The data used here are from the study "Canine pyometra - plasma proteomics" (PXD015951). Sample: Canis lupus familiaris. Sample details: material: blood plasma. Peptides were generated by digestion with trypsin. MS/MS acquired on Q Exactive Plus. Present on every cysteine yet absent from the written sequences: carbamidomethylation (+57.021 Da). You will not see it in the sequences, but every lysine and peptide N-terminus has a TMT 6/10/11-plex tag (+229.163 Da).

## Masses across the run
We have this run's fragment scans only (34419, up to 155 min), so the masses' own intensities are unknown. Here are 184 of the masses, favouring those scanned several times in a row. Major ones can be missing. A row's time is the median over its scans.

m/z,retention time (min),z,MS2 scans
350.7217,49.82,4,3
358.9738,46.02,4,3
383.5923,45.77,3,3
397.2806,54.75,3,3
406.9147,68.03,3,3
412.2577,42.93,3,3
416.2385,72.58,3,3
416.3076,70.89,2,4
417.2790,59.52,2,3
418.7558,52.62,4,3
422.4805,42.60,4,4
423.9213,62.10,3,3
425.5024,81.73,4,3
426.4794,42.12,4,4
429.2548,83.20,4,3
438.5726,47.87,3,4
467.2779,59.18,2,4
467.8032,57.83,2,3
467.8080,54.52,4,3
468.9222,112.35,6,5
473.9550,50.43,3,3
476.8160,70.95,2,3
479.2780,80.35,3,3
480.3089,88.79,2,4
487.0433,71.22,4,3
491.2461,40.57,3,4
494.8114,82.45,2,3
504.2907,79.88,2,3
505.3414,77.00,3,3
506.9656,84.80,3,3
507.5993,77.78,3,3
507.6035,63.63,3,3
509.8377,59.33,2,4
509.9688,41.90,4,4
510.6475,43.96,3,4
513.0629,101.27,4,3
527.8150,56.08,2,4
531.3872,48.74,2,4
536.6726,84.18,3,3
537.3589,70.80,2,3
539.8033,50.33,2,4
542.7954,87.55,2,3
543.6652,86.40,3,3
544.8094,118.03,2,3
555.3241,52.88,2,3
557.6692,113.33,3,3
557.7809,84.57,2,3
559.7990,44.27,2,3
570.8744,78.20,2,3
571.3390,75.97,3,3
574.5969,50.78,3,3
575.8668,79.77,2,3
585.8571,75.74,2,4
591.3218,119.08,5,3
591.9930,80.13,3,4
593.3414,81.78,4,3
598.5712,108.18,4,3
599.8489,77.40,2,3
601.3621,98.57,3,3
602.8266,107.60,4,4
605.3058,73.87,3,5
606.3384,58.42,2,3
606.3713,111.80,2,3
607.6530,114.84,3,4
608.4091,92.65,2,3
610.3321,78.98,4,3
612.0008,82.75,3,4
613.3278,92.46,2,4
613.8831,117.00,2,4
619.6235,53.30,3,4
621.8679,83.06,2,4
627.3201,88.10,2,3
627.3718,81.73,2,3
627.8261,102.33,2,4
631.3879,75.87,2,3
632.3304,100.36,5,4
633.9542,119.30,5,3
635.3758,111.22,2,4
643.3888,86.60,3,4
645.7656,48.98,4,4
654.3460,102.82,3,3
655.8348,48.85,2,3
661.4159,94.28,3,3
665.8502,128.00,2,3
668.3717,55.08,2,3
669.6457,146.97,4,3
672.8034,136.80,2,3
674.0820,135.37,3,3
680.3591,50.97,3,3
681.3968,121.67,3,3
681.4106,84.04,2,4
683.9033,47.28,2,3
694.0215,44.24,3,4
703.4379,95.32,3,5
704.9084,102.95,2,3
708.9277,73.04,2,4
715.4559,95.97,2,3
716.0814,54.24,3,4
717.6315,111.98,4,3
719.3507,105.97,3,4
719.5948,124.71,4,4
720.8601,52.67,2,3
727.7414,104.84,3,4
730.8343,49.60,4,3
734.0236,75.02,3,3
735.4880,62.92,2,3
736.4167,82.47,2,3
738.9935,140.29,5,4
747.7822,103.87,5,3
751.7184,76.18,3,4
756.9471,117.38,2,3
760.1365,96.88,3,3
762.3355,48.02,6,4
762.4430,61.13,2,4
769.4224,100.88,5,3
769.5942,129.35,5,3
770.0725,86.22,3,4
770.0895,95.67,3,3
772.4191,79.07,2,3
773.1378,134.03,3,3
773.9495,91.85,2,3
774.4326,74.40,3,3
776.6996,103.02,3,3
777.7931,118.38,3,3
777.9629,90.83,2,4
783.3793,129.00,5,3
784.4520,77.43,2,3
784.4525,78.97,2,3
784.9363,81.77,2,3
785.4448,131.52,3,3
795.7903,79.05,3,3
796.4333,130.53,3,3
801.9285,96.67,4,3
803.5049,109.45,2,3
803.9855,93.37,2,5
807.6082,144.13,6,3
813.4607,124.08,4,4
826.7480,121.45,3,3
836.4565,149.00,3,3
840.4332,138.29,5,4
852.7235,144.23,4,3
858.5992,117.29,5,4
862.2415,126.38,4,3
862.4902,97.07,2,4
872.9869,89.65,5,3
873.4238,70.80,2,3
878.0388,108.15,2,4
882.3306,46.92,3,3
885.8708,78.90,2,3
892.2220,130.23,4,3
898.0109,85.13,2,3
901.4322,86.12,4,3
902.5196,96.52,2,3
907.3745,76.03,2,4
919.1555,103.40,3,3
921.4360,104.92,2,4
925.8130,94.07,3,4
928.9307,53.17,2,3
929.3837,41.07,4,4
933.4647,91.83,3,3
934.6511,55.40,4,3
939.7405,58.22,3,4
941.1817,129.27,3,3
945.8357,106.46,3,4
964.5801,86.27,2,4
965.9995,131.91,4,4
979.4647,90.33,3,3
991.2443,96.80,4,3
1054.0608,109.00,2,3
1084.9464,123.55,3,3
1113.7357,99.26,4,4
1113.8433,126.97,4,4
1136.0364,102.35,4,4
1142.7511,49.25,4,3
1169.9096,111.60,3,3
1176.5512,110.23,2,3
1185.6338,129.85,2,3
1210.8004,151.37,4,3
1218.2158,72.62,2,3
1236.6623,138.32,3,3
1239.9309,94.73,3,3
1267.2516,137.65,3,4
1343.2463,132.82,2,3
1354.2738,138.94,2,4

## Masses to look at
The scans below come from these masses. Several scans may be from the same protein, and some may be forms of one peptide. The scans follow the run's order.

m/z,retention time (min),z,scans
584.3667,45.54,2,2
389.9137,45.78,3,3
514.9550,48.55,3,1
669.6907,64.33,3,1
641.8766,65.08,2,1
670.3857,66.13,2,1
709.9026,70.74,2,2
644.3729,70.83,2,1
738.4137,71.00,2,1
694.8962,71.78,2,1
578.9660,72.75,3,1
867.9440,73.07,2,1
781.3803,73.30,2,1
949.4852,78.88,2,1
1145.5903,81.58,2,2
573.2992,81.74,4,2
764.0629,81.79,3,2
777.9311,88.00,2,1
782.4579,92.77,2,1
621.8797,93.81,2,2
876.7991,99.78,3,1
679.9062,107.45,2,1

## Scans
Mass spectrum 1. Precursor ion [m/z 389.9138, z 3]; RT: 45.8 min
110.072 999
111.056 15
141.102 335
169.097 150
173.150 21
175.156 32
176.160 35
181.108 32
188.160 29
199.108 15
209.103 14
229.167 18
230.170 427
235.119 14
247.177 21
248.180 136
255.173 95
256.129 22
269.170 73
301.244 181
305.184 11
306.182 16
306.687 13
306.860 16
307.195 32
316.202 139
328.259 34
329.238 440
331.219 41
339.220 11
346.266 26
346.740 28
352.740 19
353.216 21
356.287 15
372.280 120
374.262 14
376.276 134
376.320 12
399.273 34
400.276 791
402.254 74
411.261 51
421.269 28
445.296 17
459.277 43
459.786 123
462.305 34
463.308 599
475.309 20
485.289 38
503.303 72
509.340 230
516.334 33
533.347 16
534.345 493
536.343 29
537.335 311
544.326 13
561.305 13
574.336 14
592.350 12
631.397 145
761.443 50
Fragment annotation: [(376.28, "y1"), (463.31, "y2"), (534.35, "y3"), (631.40, "y4"), (316.20, "y4²⁺"), (329.24, "b1"), (400.28, "b2"), (537.34, "b3"), (269.17, "b3²⁺"), (353.22, "b5²⁺"), (445.30, "y2-H2O"), (516.33, "y3-H2O"), (307.20, "y4-H2O²⁺"), (301.24, "a1"), (372.28, "a2"), (509.34, "a3"), (141.10, "internal-PA-CO"), (169.10, "internal-PA"), (181.11, "internal-AH-CO"), (209.10, "internal-AH"), (235.12, "internal-HP"), (256.13, "internal-PAS"), (110.07, "immonium H"), (230.17, "intact tag")]
Top candidate: VAHPASK
Posterior probability: 99%

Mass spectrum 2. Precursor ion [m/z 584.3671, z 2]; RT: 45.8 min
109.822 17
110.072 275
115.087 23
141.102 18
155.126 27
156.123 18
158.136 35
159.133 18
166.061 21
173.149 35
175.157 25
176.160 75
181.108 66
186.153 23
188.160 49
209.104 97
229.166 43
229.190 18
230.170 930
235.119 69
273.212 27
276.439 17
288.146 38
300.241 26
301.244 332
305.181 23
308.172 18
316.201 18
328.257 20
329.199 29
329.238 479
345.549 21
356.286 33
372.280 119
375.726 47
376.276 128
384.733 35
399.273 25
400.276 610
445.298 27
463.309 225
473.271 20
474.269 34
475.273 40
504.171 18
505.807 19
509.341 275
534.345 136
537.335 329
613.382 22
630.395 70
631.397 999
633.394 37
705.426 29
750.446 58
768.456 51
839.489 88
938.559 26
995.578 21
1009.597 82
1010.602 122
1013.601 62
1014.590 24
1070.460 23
Same neutral mass as scan 1, at another charge and at about the same time. Shared peaks include scan 1's b1, b2, b3, y1, y2, y3, y4 and y4²⁺.
Fragment annotation: [(376.28, "y1"), (463.31, "y2"), (534.35, "y3"), (631.40, "y4"), (316.20, "y4²⁺"), (768.46, "y5"), (384.73, "y5²⁺"), (839.49, "y6"), (329.24, "b1"), (400.28, "b2"), (537.34, "b3"), (705.43, "b5"), (445.30, "y2-H2O"), (613.38, "y4-H2O"), (750.45, "y5-H2O"), (375.73, "y5-H2O²⁺"), (301.24, "a1"), (372.28, "a2"), (509.34, "a3"), (181.11, "internal-AH-CO"), (209.10, "internal-AH"), (235.12, "internal-HP"), (110.07, "immonium H"), (230.17, "intact tag")]
Top candidate: VAHPASK
Posterior probability: 99%

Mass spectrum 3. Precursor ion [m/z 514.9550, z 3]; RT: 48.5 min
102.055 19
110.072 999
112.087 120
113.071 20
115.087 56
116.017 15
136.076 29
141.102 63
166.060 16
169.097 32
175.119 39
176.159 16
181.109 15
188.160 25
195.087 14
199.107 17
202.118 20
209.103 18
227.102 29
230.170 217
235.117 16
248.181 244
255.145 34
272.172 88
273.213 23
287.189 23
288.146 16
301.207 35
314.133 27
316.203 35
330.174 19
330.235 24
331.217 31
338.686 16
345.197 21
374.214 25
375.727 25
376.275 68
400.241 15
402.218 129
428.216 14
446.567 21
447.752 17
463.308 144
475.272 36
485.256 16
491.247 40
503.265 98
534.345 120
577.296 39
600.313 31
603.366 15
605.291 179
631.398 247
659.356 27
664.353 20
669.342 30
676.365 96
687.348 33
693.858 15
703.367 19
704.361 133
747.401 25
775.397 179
Against scan 2, this peptide measures about 375.12 Da heavier. Shared peaks include scan 2's y1, y2, y3, y4 and y4²⁺. Moved by the same mass: that scan's b1 to 704.36 (b4 here), b2 to 775.40 (b5 here).
Fragment annotation: [(376.28, "y1"), (463.31, "y2"), (534.35, "y3"), (631.40, "y4"), (316.20, "y4²⁺"), (331.22, "b1"), (491.25, "b2"), (605.29, "b3"), (704.36, "b4"), (775.40, "b5"), (375.73, "y5-H2O²⁺"), (577.30, "a3"), (676.37, "a4"), (747.40, "a5"), (141.10, "internal-PA-CO"), (169.10, "internal-PA"), (181.11, "internal-AH-CO"), (209.10, "internal-AH"), (235.12, "internal-HP"), (110.07, "immonium H"), (230.17, "intact tag")]
Top candidate: TCNVAHPASK
Posterior probability: 99%

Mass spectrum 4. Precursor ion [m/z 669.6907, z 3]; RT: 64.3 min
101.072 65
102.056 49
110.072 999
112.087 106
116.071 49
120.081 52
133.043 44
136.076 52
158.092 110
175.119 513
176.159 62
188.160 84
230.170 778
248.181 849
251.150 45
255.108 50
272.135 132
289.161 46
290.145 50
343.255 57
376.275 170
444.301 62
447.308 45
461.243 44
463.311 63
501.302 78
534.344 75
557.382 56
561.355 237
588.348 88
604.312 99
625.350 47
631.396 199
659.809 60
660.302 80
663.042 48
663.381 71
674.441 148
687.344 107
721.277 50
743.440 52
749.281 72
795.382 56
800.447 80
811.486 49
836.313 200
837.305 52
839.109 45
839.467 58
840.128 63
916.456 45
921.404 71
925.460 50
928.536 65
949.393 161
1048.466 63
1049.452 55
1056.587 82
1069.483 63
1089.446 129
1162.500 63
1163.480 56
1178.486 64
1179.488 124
Fragment annotation: [(376.28, "y1"), (463.31, "y2"), (534.34, "y3"), (631.40, "y4"), (1069.48, "b7"), (102.06, "immonium E"), (110.07, "immonium H"), (120.08, "immonium F"), (133.04, "immonium C(cam)"), (230.17, "intact tag")]
Top candidate: SETFTCNVAHPASK
Posterior probability: 50%

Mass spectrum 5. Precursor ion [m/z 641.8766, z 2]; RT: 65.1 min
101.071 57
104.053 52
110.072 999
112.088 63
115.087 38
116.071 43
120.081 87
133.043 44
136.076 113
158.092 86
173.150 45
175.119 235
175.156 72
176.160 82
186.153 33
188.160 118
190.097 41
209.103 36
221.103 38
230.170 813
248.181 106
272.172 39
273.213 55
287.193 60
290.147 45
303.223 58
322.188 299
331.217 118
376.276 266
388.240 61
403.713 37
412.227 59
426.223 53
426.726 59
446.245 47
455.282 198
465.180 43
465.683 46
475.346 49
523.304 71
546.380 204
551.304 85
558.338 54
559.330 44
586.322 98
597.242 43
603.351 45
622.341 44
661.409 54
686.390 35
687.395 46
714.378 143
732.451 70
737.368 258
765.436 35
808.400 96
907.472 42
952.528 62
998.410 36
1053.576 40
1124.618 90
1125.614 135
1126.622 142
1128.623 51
Fragment annotation: [(376.28, "y1"), (475.35, "y2"), (546.38, "y3"), (661.41, "y4"), (732.45, "y5"), (952.53, "y7"), (331.22, "b1"), (388.24, "b2"), (551.30, "b3"), (622.34, "b4"), (737.37, "b5"), (808.40, "b6"), (907.47, "b7"), (303.22, "a1"), (523.30, "a3"), (136.08, "immonium Y"), (230.17, "intact tag")]
Top candidate: TGYADAVK
Posterior probability: 99%

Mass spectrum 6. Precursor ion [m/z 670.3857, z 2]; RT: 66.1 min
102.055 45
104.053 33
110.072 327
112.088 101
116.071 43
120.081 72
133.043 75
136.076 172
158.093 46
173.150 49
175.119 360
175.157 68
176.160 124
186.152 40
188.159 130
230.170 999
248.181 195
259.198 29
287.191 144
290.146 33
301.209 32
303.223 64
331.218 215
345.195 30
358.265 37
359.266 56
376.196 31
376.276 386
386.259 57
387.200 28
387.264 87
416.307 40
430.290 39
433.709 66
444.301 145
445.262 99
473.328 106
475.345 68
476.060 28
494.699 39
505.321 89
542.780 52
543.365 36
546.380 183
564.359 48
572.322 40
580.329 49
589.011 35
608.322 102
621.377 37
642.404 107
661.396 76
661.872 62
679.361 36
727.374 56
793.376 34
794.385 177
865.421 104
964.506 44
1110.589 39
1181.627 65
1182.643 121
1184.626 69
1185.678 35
Fragment annotation: [(376.28, "y1"), (475.35, "y2"), (546.38, "y3"), (661.40, "y4"), (331.22, "b1"), (445.26, "b2"), (608.32, "b3"), (679.36, "b4"), (794.39, "b5"), (865.42, "b6"), (964.51, "b7"), (358.27, "y1-H2O"), (303.22, "a1"), (580.33, "a3"), (661.87, "precursor-NH3²⁺"), (136.08, "immonium Y"), (230.17, "intact tag")]
Top candidate: TNYADAVK
Posterior probability: 99%

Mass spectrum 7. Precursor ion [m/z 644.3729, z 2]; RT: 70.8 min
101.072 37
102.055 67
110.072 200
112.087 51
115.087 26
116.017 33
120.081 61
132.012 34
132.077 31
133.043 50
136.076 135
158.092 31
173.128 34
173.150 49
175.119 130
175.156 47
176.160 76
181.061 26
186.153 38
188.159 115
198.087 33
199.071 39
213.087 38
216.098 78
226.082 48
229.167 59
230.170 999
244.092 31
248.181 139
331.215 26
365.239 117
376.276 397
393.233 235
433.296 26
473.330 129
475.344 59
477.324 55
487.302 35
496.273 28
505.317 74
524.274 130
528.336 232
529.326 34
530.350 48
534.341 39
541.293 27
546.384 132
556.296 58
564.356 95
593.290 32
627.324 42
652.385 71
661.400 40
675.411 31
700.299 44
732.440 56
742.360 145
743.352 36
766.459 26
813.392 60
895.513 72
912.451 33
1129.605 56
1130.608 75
Fragment annotation: [(376.28, "y1"), (475.34, "y2"), (546.38, "y3"), (661.40, "y4"), (732.44, "y5"), (895.51, "y6"), (393.23, "b1"), (556.30, "b2"), (627.32, "b3"), (742.36, "b4"), (813.39, "b5"), (912.45, "b6"), (365.24, "a1"), (136.08, "immonium Y"), (230.17, "intact tag")]
Top candidate: YYADAVK
Posterior probability: 99%

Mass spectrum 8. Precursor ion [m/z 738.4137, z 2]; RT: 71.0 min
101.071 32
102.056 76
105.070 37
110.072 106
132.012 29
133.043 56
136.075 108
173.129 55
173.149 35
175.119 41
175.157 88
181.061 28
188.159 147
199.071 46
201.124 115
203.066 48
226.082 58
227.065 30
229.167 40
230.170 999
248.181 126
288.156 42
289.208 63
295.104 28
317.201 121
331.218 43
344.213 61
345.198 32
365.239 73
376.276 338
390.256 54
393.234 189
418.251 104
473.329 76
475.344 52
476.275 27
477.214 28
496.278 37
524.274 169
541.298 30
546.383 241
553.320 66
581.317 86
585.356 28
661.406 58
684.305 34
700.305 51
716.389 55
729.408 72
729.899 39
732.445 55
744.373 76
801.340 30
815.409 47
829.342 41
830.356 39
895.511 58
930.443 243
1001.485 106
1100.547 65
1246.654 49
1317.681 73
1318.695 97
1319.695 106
Relative to scan 7, this peptide measures about 188.08 Da heavier. Shared peaks include scan 7's y1, y2, y3, y4, y5 and y6. Shifted by that mass: scan 7's b1 to 581.32 (b3 here), b2 to 744.37 (b4 here), b3 to 815.41 (b5 here), b4 to 930.44 (b6 here), b5 to 1001.49 (b7 here).
Fragment annotation: [(376.28, "y1"), (475.34, "y2"), (546.38, "y3"), (661.41, "y4"), (732.45, "y5"), (895.51, "y6"), (317.20, "b1"), (418.25, "b2"), (581.32, "b3"), (744.37, "b4"), (815.41, "b5"), (930.44, "b6"), (1001.49, "b7"), (1100.55, "b8"), (289.21, "a1"), (390.26, "a2"), (553.32, "a3"), (729.41, "precursor-H2O²⁺"), (729.90, "precursor-NH3²⁺"), (136.08, "immonium Y"), (230.17, "intact tag")]
Top candidate: STYYADAVK
Posterior probability: 99%

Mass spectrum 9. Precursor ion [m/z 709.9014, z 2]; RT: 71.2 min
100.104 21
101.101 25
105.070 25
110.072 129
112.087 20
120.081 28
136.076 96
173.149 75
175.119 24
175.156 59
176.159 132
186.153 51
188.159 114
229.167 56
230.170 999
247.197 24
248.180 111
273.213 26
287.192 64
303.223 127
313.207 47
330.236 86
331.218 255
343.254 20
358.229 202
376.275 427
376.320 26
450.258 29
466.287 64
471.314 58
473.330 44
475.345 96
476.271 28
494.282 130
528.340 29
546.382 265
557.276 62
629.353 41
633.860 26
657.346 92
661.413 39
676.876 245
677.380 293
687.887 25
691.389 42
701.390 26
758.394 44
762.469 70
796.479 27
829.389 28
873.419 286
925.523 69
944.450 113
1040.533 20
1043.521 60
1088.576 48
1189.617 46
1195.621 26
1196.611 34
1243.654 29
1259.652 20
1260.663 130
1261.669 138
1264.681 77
Fragment annotation: [(376.28, "y1"), (475.35, "y2"), (546.38, "y3"), (661.41, "y4"), (925.52, "y6"), (1088.58, "y7"), (331.22, "b1"), (494.28, "b2"), (657.35, "b3"), (758.39, "b4"), (873.42, "b5"), (944.45, "b6"), (1043.52, "b7"), (476.27, "b2-H2O"), (303.22, "a1"), (466.29, "a2"), (629.35, "a3"), (701.39, "precursor-NH3²⁺"), (136.08, "immonium Y"), (230.17, "intact tag")]
Top candidate: TYYTDAVK
Posterior probability: 99%

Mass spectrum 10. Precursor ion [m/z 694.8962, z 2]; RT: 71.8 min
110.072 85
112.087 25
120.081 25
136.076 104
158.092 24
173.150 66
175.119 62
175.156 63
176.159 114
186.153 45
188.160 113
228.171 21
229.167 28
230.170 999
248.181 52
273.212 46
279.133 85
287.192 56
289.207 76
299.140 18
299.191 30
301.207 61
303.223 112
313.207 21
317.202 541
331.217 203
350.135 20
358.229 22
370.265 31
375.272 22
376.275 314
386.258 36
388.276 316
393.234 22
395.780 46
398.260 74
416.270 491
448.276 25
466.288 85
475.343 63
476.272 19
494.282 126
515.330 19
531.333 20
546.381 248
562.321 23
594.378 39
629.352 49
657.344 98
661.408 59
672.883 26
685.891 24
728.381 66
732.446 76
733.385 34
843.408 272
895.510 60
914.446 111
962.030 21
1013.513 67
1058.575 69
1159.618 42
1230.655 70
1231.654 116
Compared with scan 8, this peptide measures about 87.03 Da lighter. The peaks in common include scan 8's y1, y2, y3, y4, y5 and y6. Shifted by that mass: scan 8's b2 to 331.22 (b1 here), b3 to 494.28 (b2 here), b4 to 657.34 (b3 here), b5 to 728.38 (b4 here), b6 to 843.41 (b5 here).
Fragment annotation: [(376.28, "y1"), (475.34, "y2"), (546.38, "y3"), (661.41, "y4"), (732.45, "y5"), (895.51, "y6"), (1058.58, "y7"), (331.22, "b1"), (494.28, "b2"), (657.34, "b3"), (728.38, "b4"), (843.41, "b5"), (914.45, "b6"), (1013.51, "b7"), (476.27, "b2-H2O"), (303.22, "a1"), (466.29, "a2"), (629.35, "a3"), (685.89, "precursor-H2O²⁺"), (350.14, "internal-YAD"), (136.08, "immonium Y"), (230.17, "intact tag")]
Top candidate: TYYADAVK
Posterior probability: 99%

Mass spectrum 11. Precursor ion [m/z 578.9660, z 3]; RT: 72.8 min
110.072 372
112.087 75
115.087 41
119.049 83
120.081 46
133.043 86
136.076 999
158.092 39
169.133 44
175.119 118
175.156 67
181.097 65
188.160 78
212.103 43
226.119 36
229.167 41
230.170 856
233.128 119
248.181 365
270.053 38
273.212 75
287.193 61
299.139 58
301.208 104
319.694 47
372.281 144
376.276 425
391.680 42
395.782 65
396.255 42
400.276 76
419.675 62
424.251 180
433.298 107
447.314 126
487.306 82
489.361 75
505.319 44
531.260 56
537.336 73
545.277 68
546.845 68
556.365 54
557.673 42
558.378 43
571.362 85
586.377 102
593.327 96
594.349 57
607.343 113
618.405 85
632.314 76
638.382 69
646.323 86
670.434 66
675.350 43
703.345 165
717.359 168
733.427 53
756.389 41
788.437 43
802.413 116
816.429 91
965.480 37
Fragment annotation: [(376.28, "y1"), (433.30, "y2"), (593.33, "y3"), (756.39, "y4"), (301.21, "b1"), (545.28, "b3"), (646.32, "b4"), (717.36, "b5"), (816.43, "b6"), (273.21, "a1"), (788.44, "a6"), (133.04, "immonium C(cam)"), (136.08, "immonium Y"), (230.17, "intact tag")]
Top candidate: AEDTAVYYCGK
Posterior probability: 99%

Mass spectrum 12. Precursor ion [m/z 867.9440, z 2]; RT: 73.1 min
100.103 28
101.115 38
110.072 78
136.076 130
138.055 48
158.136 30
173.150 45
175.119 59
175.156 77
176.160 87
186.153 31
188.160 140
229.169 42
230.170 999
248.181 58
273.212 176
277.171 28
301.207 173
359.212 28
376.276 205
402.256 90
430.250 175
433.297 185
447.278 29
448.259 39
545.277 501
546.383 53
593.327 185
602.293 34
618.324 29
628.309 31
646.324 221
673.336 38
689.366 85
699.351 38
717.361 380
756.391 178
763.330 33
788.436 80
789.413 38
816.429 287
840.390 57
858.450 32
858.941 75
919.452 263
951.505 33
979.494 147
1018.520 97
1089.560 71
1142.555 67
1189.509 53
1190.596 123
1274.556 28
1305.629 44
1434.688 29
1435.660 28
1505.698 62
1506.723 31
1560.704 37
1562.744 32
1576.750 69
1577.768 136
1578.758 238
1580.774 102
Same neutral mass as scan 11, in a different charge state and at about the same time. The peaks in common include that scan's b3, b4, b5, b6, y1, y2, y3 and y4.
Fragment annotation: [(376.28, "y1"), (433.30, "y2"), (593.33, "y3"), (756.39, "y4"), (919.45, "y5"), (1018.52, "y6"), (1089.56, "y7"), (1305.63, "y9"), (1434.69, "y10"), (301.21, "b1"), (430.25, "b2"), (545.28, "b3"), (646.32, "b4"), (717.36, "b5"), (816.43, "b6"), (979.49, "b7"), (1142.56, "b8"), (628.31, "b4-H2O"), (699.35, "b5-H2O"), (273.21, "a1"), (402.26, "a2"), (689.37, "a5"), (788.44, "a6"), (951.51, "a7"), (858.94, "precursor-H2O²⁺"), (136.08, "immonium Y"), (230.17, "intact tag")]
Top candidate: AEDTAVYYCGK
Posterior probability: 99%

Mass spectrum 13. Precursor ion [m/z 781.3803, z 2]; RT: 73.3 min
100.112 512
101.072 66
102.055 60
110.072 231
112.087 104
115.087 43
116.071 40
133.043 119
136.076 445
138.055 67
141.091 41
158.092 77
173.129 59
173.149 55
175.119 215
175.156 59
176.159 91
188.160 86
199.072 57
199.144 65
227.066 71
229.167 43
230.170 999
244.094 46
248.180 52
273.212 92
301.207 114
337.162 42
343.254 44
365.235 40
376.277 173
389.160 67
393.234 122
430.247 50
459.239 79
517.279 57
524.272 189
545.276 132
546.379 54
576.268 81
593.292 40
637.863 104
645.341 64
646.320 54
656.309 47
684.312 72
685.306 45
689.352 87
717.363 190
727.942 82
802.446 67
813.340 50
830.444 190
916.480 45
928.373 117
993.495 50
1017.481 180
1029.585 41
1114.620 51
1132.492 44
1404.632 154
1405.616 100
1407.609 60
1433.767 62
Fragment annotation: [(175.12, "y1"), (1017.48, "y8"), (1132.49, "y9"), (301.21, "b1"), (430.25, "b2"), (545.28, "b3"), (646.32, "b4"), (717.36, "b5"), (830.44, "b6"), (993.50, "b7"), (158.09, "y1-NH3"), (389.16, "y3-NH3"), (273.21, "a1"), (517.28, "a3"), (802.45, "a6"), (102.06, "immonium E"), (112.09, "immonium R-NH3"), (133.04, "immonium C(cam)"), (136.08, "immonium Y"), (230.17, "intact tag")]
Top candidate: AEDTALYYCAR
Posterior probability: 85%
Other candidates: AEDTAIYYCAR [15%]

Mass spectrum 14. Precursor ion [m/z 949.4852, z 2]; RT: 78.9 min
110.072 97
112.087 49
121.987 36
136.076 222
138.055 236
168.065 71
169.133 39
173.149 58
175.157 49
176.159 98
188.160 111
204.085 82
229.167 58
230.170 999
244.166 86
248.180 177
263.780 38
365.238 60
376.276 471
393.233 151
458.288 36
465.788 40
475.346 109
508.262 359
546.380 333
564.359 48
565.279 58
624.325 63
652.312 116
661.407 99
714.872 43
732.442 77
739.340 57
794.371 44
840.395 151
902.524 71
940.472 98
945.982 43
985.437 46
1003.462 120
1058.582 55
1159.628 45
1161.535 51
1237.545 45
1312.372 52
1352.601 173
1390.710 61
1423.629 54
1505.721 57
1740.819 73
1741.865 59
Against scan 8, this peptide measures about 422.14 Da heavier. The peaks in common include scan 8's y1, y2, y3, y4 and y5. Moved by the same mass: scan 8's b1 to 739.34 (b5 here), b2 to 840.40 (b6 here), b3 to 1003.46 (b7 here), b5 to 1237.55 (b9 here), b6 to 1352.60 (b10 here).
Fragment annotation: [(376.28, "y1"), (475.35, "y2"), (546.38, "y3"), (661.41, "y4"), (732.44, "y5"), (1058.58, "y7"), (1159.63, "y8"), (1390.71, "y11"), (1505.72, "y12"), (393.23, "b1"), (508.26, "b2"), (565.28, "b3"), (652.31, "b4"), (739.34, "b5"), (840.40, "b6"), (1003.46, "b7"), (1237.55, "b9"), (1352.60, "b10"), (1423.63, "b11"), (985.44, "b7-H2O"), (365.24, "a1"), (940.47, "precursor-H2O²⁺"), (136.08, "immonium Y"), (230.17, "intact tag")]
Top candidate: YDGSSTYYADAVK
Posterior probability: 99%

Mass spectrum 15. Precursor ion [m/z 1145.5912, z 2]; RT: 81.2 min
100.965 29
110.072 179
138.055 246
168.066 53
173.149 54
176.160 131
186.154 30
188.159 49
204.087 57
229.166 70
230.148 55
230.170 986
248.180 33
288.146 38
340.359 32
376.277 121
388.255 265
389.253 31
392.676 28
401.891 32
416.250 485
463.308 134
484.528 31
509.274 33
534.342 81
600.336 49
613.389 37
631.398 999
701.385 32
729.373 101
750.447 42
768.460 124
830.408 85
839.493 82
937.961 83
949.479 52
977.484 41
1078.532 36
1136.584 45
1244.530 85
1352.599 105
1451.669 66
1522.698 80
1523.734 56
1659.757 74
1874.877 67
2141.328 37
Compared with scan 3, the neutral mass is about 747.32 Da heavier. Recurring here: scan 3's y1, y2, y3 and y4. Shifted by that mass: scan 3's b1 to 1078.53 (b7 here), b3 to 1352.60 (b9 here), b4 to 1451.67 (b10 here), b5 to 1522.70 (b11 here).
Fragment annotation: [(376.28, "y1"), (463.31, "y2"), (534.34, "y3"), (631.40, "y4"), (768.46, "y5"), (839.49, "y6"), (937.96, "y15²⁺"), (416.25, "b1"), (600.34, "b3"), (729.37, "b4"), (977.48, "b6"), (1078.53, "b7"), (1352.60, "b9"), (1451.67, "b10"), (1522.70, "b11"), (1659.76, "b12"), (830.41, "b12²⁺"), (613.39, "y4-H2O"), (750.45, "y5-H2O"), (388.26, "a1"), (1136.58, "precursor-H2O²⁺"), (110.07, "immonium H"), (230.17, "intact tag")]
Top candidate: WPSETFTCNVAHPASK
Posterior probability: 99%

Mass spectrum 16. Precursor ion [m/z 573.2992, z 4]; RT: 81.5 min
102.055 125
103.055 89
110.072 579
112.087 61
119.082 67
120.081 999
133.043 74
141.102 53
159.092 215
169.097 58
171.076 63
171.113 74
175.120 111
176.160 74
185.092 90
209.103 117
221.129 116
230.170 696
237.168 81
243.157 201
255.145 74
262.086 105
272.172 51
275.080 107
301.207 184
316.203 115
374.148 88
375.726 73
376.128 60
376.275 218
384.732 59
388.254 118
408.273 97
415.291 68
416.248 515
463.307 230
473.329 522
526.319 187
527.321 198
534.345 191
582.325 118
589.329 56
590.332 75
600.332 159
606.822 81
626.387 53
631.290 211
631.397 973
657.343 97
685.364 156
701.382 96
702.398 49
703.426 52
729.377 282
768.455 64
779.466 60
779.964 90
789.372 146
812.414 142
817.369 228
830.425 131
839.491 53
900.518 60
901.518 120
Same neutral mass as scan 15, at another charge and at about the same time. Shared peaks include that scan's b3, b4, y1, y2, y3, y4, y5 and y6.
Fragment annotation: [(376.28, "y1"), (463.31, "y2"), (534.35, "y3"), (631.40, "y4"), (316.20, "y4²⁺"), (768.46, "y5"), (384.73, "y5²⁺"), (839.49, "y6"), (606.82, "y9²⁺"), (657.34, "y10²⁺"), (416.25, "b1"), (600.33, "b3"), (729.38, "b4"), (830.43, "b5"), (375.73, "y5-H2O²⁺"), (582.33, "b3-H2O"), (812.41, "b5-H2O"), (388.25, "a1"), (701.38, "a4"), (141.10, "internal-PA-CO"), (169.10, "internal-PA"), (171.11, "internal-VA"), (185.09, "internal-PS"), (209.10, "internal-AH"), (262.09, "internal-TC"), (275.08, "internal-CN"), (374.15, "internal-CNV"), (376.13, "internal-TCN"), (102.06, "immonium E"), (110.07, "immonium H"), (120.08, "immonium F"), (133.04, "immonium C(cam)"), (159.09, "immonium W"), (230.17, "intact tag")]
Top candidate: WPSETFTCNVAHPASK
Posterior probability: 99%

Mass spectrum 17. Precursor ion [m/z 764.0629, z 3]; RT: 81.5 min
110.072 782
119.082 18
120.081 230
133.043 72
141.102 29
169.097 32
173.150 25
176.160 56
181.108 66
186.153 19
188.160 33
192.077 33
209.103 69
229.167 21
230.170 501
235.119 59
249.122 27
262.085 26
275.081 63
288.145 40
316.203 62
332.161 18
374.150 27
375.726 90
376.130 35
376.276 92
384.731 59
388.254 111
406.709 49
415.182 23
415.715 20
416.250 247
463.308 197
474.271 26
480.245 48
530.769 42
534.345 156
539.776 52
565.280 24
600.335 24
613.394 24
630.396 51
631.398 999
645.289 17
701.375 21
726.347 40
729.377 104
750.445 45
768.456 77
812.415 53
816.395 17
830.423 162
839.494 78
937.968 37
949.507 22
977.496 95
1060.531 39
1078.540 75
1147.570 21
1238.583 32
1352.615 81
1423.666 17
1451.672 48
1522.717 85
Same neutral mass as scan 16, in a different charge state and at about the same time. Recurring here: scan 16's y1, y2, y3, y4, y4²⁺, y5, y5²⁺ and y6.
Fragment annotation: [(376.28, "y1"), (463.31, "y2"), (534.35, "y3"), (631.40, "y4"), (316.20, "y4²⁺"), (768.46, "y5"), (384.73, "y5²⁺"), (839.49, "y6"), (937.97, "y15²⁺"), (416.25, "b1"), (600.34, "b3"), (729.38, "b4"), (830.42, "b5"), (977.50, "b6"), (1078.54, "b7"), (1352.62, "b9"), (1451.67, "b10"), (1522.72, "b11"), (750.45, "y5-H2O"), (375.73, "y5-H2O²⁺"), (812.42, "b5-H2O"), (1060.53, "b7-H2O"), (388.25, "a1"), (141.10, "internal-PA-CO"), (169.10, "internal-PA"), (181.11, "internal-AH-CO"), (209.10, "internal-AH"), (235.12, "internal-HP"), (249.12, "internal-TF"), (262.09, "internal-TC"), (275.08, "internal-CN"), (374.15, "internal-CNV"), (376.13, "internal-TCN"), (415.18, "internal-PSET"), (110.07, "immonium H"), (120.08, "immonium F"), (133.04, "immonium C(cam)"), (230.17, "intact tag")]
Top candidate: WPSETFTCNVAHPASK
Posterior probability: 99%

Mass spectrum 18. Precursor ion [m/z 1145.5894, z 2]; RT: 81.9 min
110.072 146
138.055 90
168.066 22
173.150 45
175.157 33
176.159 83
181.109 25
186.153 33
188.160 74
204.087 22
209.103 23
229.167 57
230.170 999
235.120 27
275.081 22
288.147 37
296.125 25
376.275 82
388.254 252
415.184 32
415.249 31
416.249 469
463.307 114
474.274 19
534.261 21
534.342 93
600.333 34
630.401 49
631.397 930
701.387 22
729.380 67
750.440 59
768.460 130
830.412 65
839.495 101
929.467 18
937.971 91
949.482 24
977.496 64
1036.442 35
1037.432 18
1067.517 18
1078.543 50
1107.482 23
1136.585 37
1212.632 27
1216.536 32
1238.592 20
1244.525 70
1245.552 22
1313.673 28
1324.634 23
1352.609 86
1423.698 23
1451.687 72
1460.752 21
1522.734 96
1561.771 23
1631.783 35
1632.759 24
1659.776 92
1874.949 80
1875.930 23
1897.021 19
Same neutral mass as scan 17, at another charge and at about the same time. The peaks in common include scan 17's b11, y1, y2, y3, y4, y5, y6 and y15²⁺.
Fragment annotation: [(376.28, "y1"), (463.31, "y2"), (534.34, "y3"), (631.40, "y4"), (768.46, "y5"), (839.50, "y6"), (1212.63, "y9"), (1313.67, "y10"), (1460.75, "y11"), (1561.77, "y12"), (1874.95, "y15"), (937.97, "y15²⁺"), (416.25, "b1"), (600.33, "b3"), (729.38, "b4"), (830.41, "b5"), (977.50, "b6"), (1078.54, "b7"), (1238.59, "b8"), (1352.61, "b9"), (1451.69, "b10"), (1522.73, "b11"), (1659.78, "b12"), (750.44, "y5-H2O"), (929.47, "y15-NH3²⁺"), (388.25, "a1"), (1631.78, "a12"), (1136.59, "precursor-H2O²⁺"), (181.11, "internal-AH-CO"), (209.10, "internal-AH"), (235.12, "internal-HP"), (275.08, "internal-CN"), (415.18, "internal-PSET"), (110.07, "immonium H"), (230.17, "intact tag")]
Top candidate: WPSETFTCNVAHPASK
Posterior probability: 99%

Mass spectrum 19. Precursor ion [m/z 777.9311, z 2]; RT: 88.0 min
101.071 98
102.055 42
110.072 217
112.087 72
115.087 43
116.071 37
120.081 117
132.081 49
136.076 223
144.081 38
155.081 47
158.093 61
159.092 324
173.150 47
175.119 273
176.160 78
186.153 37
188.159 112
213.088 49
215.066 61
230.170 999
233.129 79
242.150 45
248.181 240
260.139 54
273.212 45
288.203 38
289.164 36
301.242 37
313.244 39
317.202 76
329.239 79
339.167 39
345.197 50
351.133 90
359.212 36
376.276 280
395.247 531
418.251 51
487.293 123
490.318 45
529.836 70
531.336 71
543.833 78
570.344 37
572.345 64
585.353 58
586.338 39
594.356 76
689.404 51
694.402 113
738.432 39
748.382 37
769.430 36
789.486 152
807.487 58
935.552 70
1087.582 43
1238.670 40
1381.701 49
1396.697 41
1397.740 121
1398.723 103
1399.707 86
Fragment annotation: [(175.12, "y1"), (288.20, "y2"), (748.38, "y6"), (1238.67, "y10"), (317.20, "b1"), (418.25, "b2"), (531.34, "b3"), (694.40, "b4"), (807.49, "b5"), (935.55, "b6"), (158.09, "y1-NH3"), (789.49, "b5-H2O"), (769.43, "precursor-NH3²⁺"), (101.07, "immonium Q"), (112.09, "immonium R-NH3"), (136.08, "immonium Y"), (230.17, "intact tag")]
Top candidate: STLYLQMNSLR
Posterior probability: 99%

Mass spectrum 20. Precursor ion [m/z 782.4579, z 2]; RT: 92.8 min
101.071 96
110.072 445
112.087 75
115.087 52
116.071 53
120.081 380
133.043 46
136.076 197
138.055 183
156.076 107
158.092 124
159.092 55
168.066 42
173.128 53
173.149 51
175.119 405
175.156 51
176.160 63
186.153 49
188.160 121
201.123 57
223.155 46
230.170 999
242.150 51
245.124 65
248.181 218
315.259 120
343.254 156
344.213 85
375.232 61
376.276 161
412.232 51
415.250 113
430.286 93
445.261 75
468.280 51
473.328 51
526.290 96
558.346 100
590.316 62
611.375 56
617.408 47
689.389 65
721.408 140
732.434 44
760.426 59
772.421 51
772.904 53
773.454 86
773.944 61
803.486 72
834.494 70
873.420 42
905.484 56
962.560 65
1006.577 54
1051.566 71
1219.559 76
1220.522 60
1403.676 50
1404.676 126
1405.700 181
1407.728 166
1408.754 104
Fragment annotation: [(175.12, "y1"), (375.23, "y3"), (1006.58, "y8"), (344.21, "b1"), (445.26, "b2"), (558.35, "b3"), (721.41, "b4"), (834.49, "b5"), (962.56, "b6"), (158.09, "y1-NH3"), (773.45, "precursor-H2O²⁺"), (773.94, "precursor-NH3²⁺"), (101.07, "immonium Q"), (112.09, "immonium R-NH3"), (136.08, "immonium Y"), (230.17, "intact tag")]
Top candidate: NTLYLQINSLR
Posterior probability: 85%
Other candidates: NTLYLQLNSLR [15%]

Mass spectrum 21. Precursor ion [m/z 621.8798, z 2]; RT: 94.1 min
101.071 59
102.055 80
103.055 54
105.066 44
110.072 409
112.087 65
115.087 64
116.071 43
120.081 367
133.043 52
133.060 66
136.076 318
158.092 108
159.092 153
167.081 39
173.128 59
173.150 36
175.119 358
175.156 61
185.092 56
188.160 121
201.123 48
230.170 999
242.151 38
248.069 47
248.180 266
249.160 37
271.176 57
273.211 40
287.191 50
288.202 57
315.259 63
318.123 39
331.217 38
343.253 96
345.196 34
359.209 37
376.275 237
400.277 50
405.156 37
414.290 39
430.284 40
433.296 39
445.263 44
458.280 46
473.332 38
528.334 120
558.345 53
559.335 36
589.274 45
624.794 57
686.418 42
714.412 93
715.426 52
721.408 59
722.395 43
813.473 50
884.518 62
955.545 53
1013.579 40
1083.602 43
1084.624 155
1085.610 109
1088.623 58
Fragment annotation: [(175.12, "y1"), (288.20, "y2"), (715.43, "y6"), (287.19, "b1"), (400.28, "b2"), (528.33, "b3"), (714.41, "b4"), (813.47, "b5"), (884.52, "b6"), (955.55, "b7"), (158.09, "y1-NH3"), (271.18, "y2-NH3"), (686.42, "a4"), (242.15, "internal-VAA"), (101.07, "immonium Q"), (112.09, "immonium R-NH3"), (159.09, "immonium W"), (230.17, "intact tag")]
Top candidate: GLQWVAAIR
Posterior probability: 99%

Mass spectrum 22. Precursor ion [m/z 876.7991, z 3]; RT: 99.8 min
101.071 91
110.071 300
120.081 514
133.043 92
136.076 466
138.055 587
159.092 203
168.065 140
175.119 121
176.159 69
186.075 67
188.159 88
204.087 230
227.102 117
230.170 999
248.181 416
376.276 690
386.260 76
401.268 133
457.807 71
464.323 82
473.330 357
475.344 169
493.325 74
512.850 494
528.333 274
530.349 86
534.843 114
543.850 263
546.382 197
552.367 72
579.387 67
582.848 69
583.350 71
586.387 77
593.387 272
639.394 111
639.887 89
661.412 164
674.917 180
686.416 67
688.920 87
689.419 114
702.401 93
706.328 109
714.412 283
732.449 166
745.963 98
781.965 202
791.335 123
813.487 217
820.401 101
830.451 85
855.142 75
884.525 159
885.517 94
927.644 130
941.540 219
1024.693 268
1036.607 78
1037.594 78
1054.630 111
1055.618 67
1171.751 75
Fragment annotation: [(376.28, "y1"), (475.34, "y2"), (546.38, "y3"), (661.41, "y4"), (732.45, "y5"), (528.33, "b3"), (714.41, "b4"), (813.49, "b5"), (884.53, "b6"), (941.54, "b7"), (1054.63, "b8"), (1036.61, "b8-H2O"), (1037.59, "b8-NH3"), (686.42, "a4"), (101.07, "immonium Q"), (136.08, "immonium Y"), (159.09, "immonium W"), (230.17, "intact tag")]
Top candidate: GLQWVAGIN[+0.9840]SGGSSTSYADAVK at M+1
Posterior probability: 80%
Other candidates: GLQWVAGINSGGSSTSYADAVK at M+2 [10%]

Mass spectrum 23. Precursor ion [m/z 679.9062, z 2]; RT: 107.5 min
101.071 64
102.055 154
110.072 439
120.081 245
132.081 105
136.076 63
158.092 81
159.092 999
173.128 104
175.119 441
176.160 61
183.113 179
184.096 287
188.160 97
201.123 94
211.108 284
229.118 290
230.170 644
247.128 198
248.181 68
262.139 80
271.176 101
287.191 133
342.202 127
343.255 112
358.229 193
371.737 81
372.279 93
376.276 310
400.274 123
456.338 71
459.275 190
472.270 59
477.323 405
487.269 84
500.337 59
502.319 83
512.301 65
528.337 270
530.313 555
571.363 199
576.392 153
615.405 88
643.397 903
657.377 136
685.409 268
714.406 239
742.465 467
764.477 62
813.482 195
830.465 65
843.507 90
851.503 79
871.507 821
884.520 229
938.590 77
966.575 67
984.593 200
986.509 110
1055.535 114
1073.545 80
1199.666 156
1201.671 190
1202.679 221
Fragment annotation: [(175.12, "y1"), (830.47, "y6"), (287.19, "b1"), (400.27, "b2"), (528.34, "b3"), (714.41, "b4"), (813.48, "b5"), (884.52, "b6"), (158.09, "y1-NH3"), (271.18, "y2-NH3"), (372.28, "a2"), (500.34, "a3"), (101.07, "immonium Q"), (159.09, "immonium W"), (230.17, "intact tag")]
Top candidate: GLQWVAWIR at M+1
Posterior probability: 99%

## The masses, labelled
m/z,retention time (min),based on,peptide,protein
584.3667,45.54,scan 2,VAHPASK,a variant or close relative of Ig-like domain-containing protein (A0A8I3P2N6)
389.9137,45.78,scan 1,VAHPASK,a variant or close relative of Ig-like domain-containing protein (A0A8I3P2N6)
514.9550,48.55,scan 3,TCNVAHPASK,a variant or close relative of Ig-like domain-containing protein (A0A8I3P2N6)
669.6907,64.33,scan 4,SETFTCNVAHPASK (only a guess),"a variant or close relative of Ig-like domain-containing protein (A0A8I3P2N6), if the peptide is right"
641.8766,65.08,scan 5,TGYADAVK,a variant or close relative of Ig-like domain-containing protein (A0A8I3P2N6)
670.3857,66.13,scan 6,TNYADAVK,a variant or close relative of Ig-like domain-containing protein (A0A8I3P2N6)
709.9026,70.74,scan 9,TYYTDAVK,a variant or close relative of Ig-like domain-containing protein (A0A8I3P2N6)
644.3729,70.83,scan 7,YYADAVK,a variant or close relative of Ig-like domain-containing protein (A0A8I3P2N6)
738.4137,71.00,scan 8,STYYADAVK,a variant or close relative of Ig-like domain-containing protein (A0A8I3P2N6)
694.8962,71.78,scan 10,TYYADAVK,a variant or close relative of Ig-like domain-containing protein (A0A8I3P2N6)
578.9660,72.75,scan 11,AEDTAVYYCGK,a variant or close relative of Ig-like domain-containing protein (A0A8I3P2N6)
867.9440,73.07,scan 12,AEDTAVYYCGK,a variant or close relative of Ig-like domain-containing protein (A0A8I3P2N6)
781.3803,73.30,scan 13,AEDTALYYCAR,a variant or close relative of Ig-like domain-containing protein (A0A8I3P2N6)
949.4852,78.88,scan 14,YDGSSTYYADAVK,a variant or close relative of Ig-like domain-containing protein (A0A8I3P2N6)
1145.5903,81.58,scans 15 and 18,WPSETFTCNVAHPASK,a variant or close relative of Ig-like domain-containing protein (A0A8I3P2N6)
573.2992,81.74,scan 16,WPSETFTCNVAHPASK,a variant or close relative of Ig-like domain-containing protein (A0A8I3P2N6)
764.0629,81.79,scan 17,WPSETFTCNVAHPASK,a variant or close relative of Ig-like domain-containing protein (A0A8I3P2N6)
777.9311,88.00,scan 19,STLYLQMNSLR,a variant or close relative of Ig-like domain-containing protein (A0A8I3P2N6)
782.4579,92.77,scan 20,NTLYLQINSLR,a variant or close relative of Ig-like domain-containing protein (A0A8I3P2N6)
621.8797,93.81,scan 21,GLQWVAAIR,a variant or close relative of Ig-like domain-containing protein (A0A8I3P2N6)
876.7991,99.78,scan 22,GLQWVAGIN[+0.9840]SGGSSTSYADAVK at M+1 (uncertain),a variant or close relative of Ig-like domain-containing protein (A0A8I3P2N6)
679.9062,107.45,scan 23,GLQWVAWIR at M+1,a variant or close relative of Ig-like domain-containing protein (A0A8I3P2N6)

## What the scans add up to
- Scans 1, 2, 3, 5, 6, 7, 8, 9, 10, 11, 12, 13, 14, 15, 16, 17, 18, 19, 20, 21, 22 and 23: 17 peptides of Ig-like domain-containing protein (A0A8I3P2N6) or of its close relatives. Scan 4 may belong here too.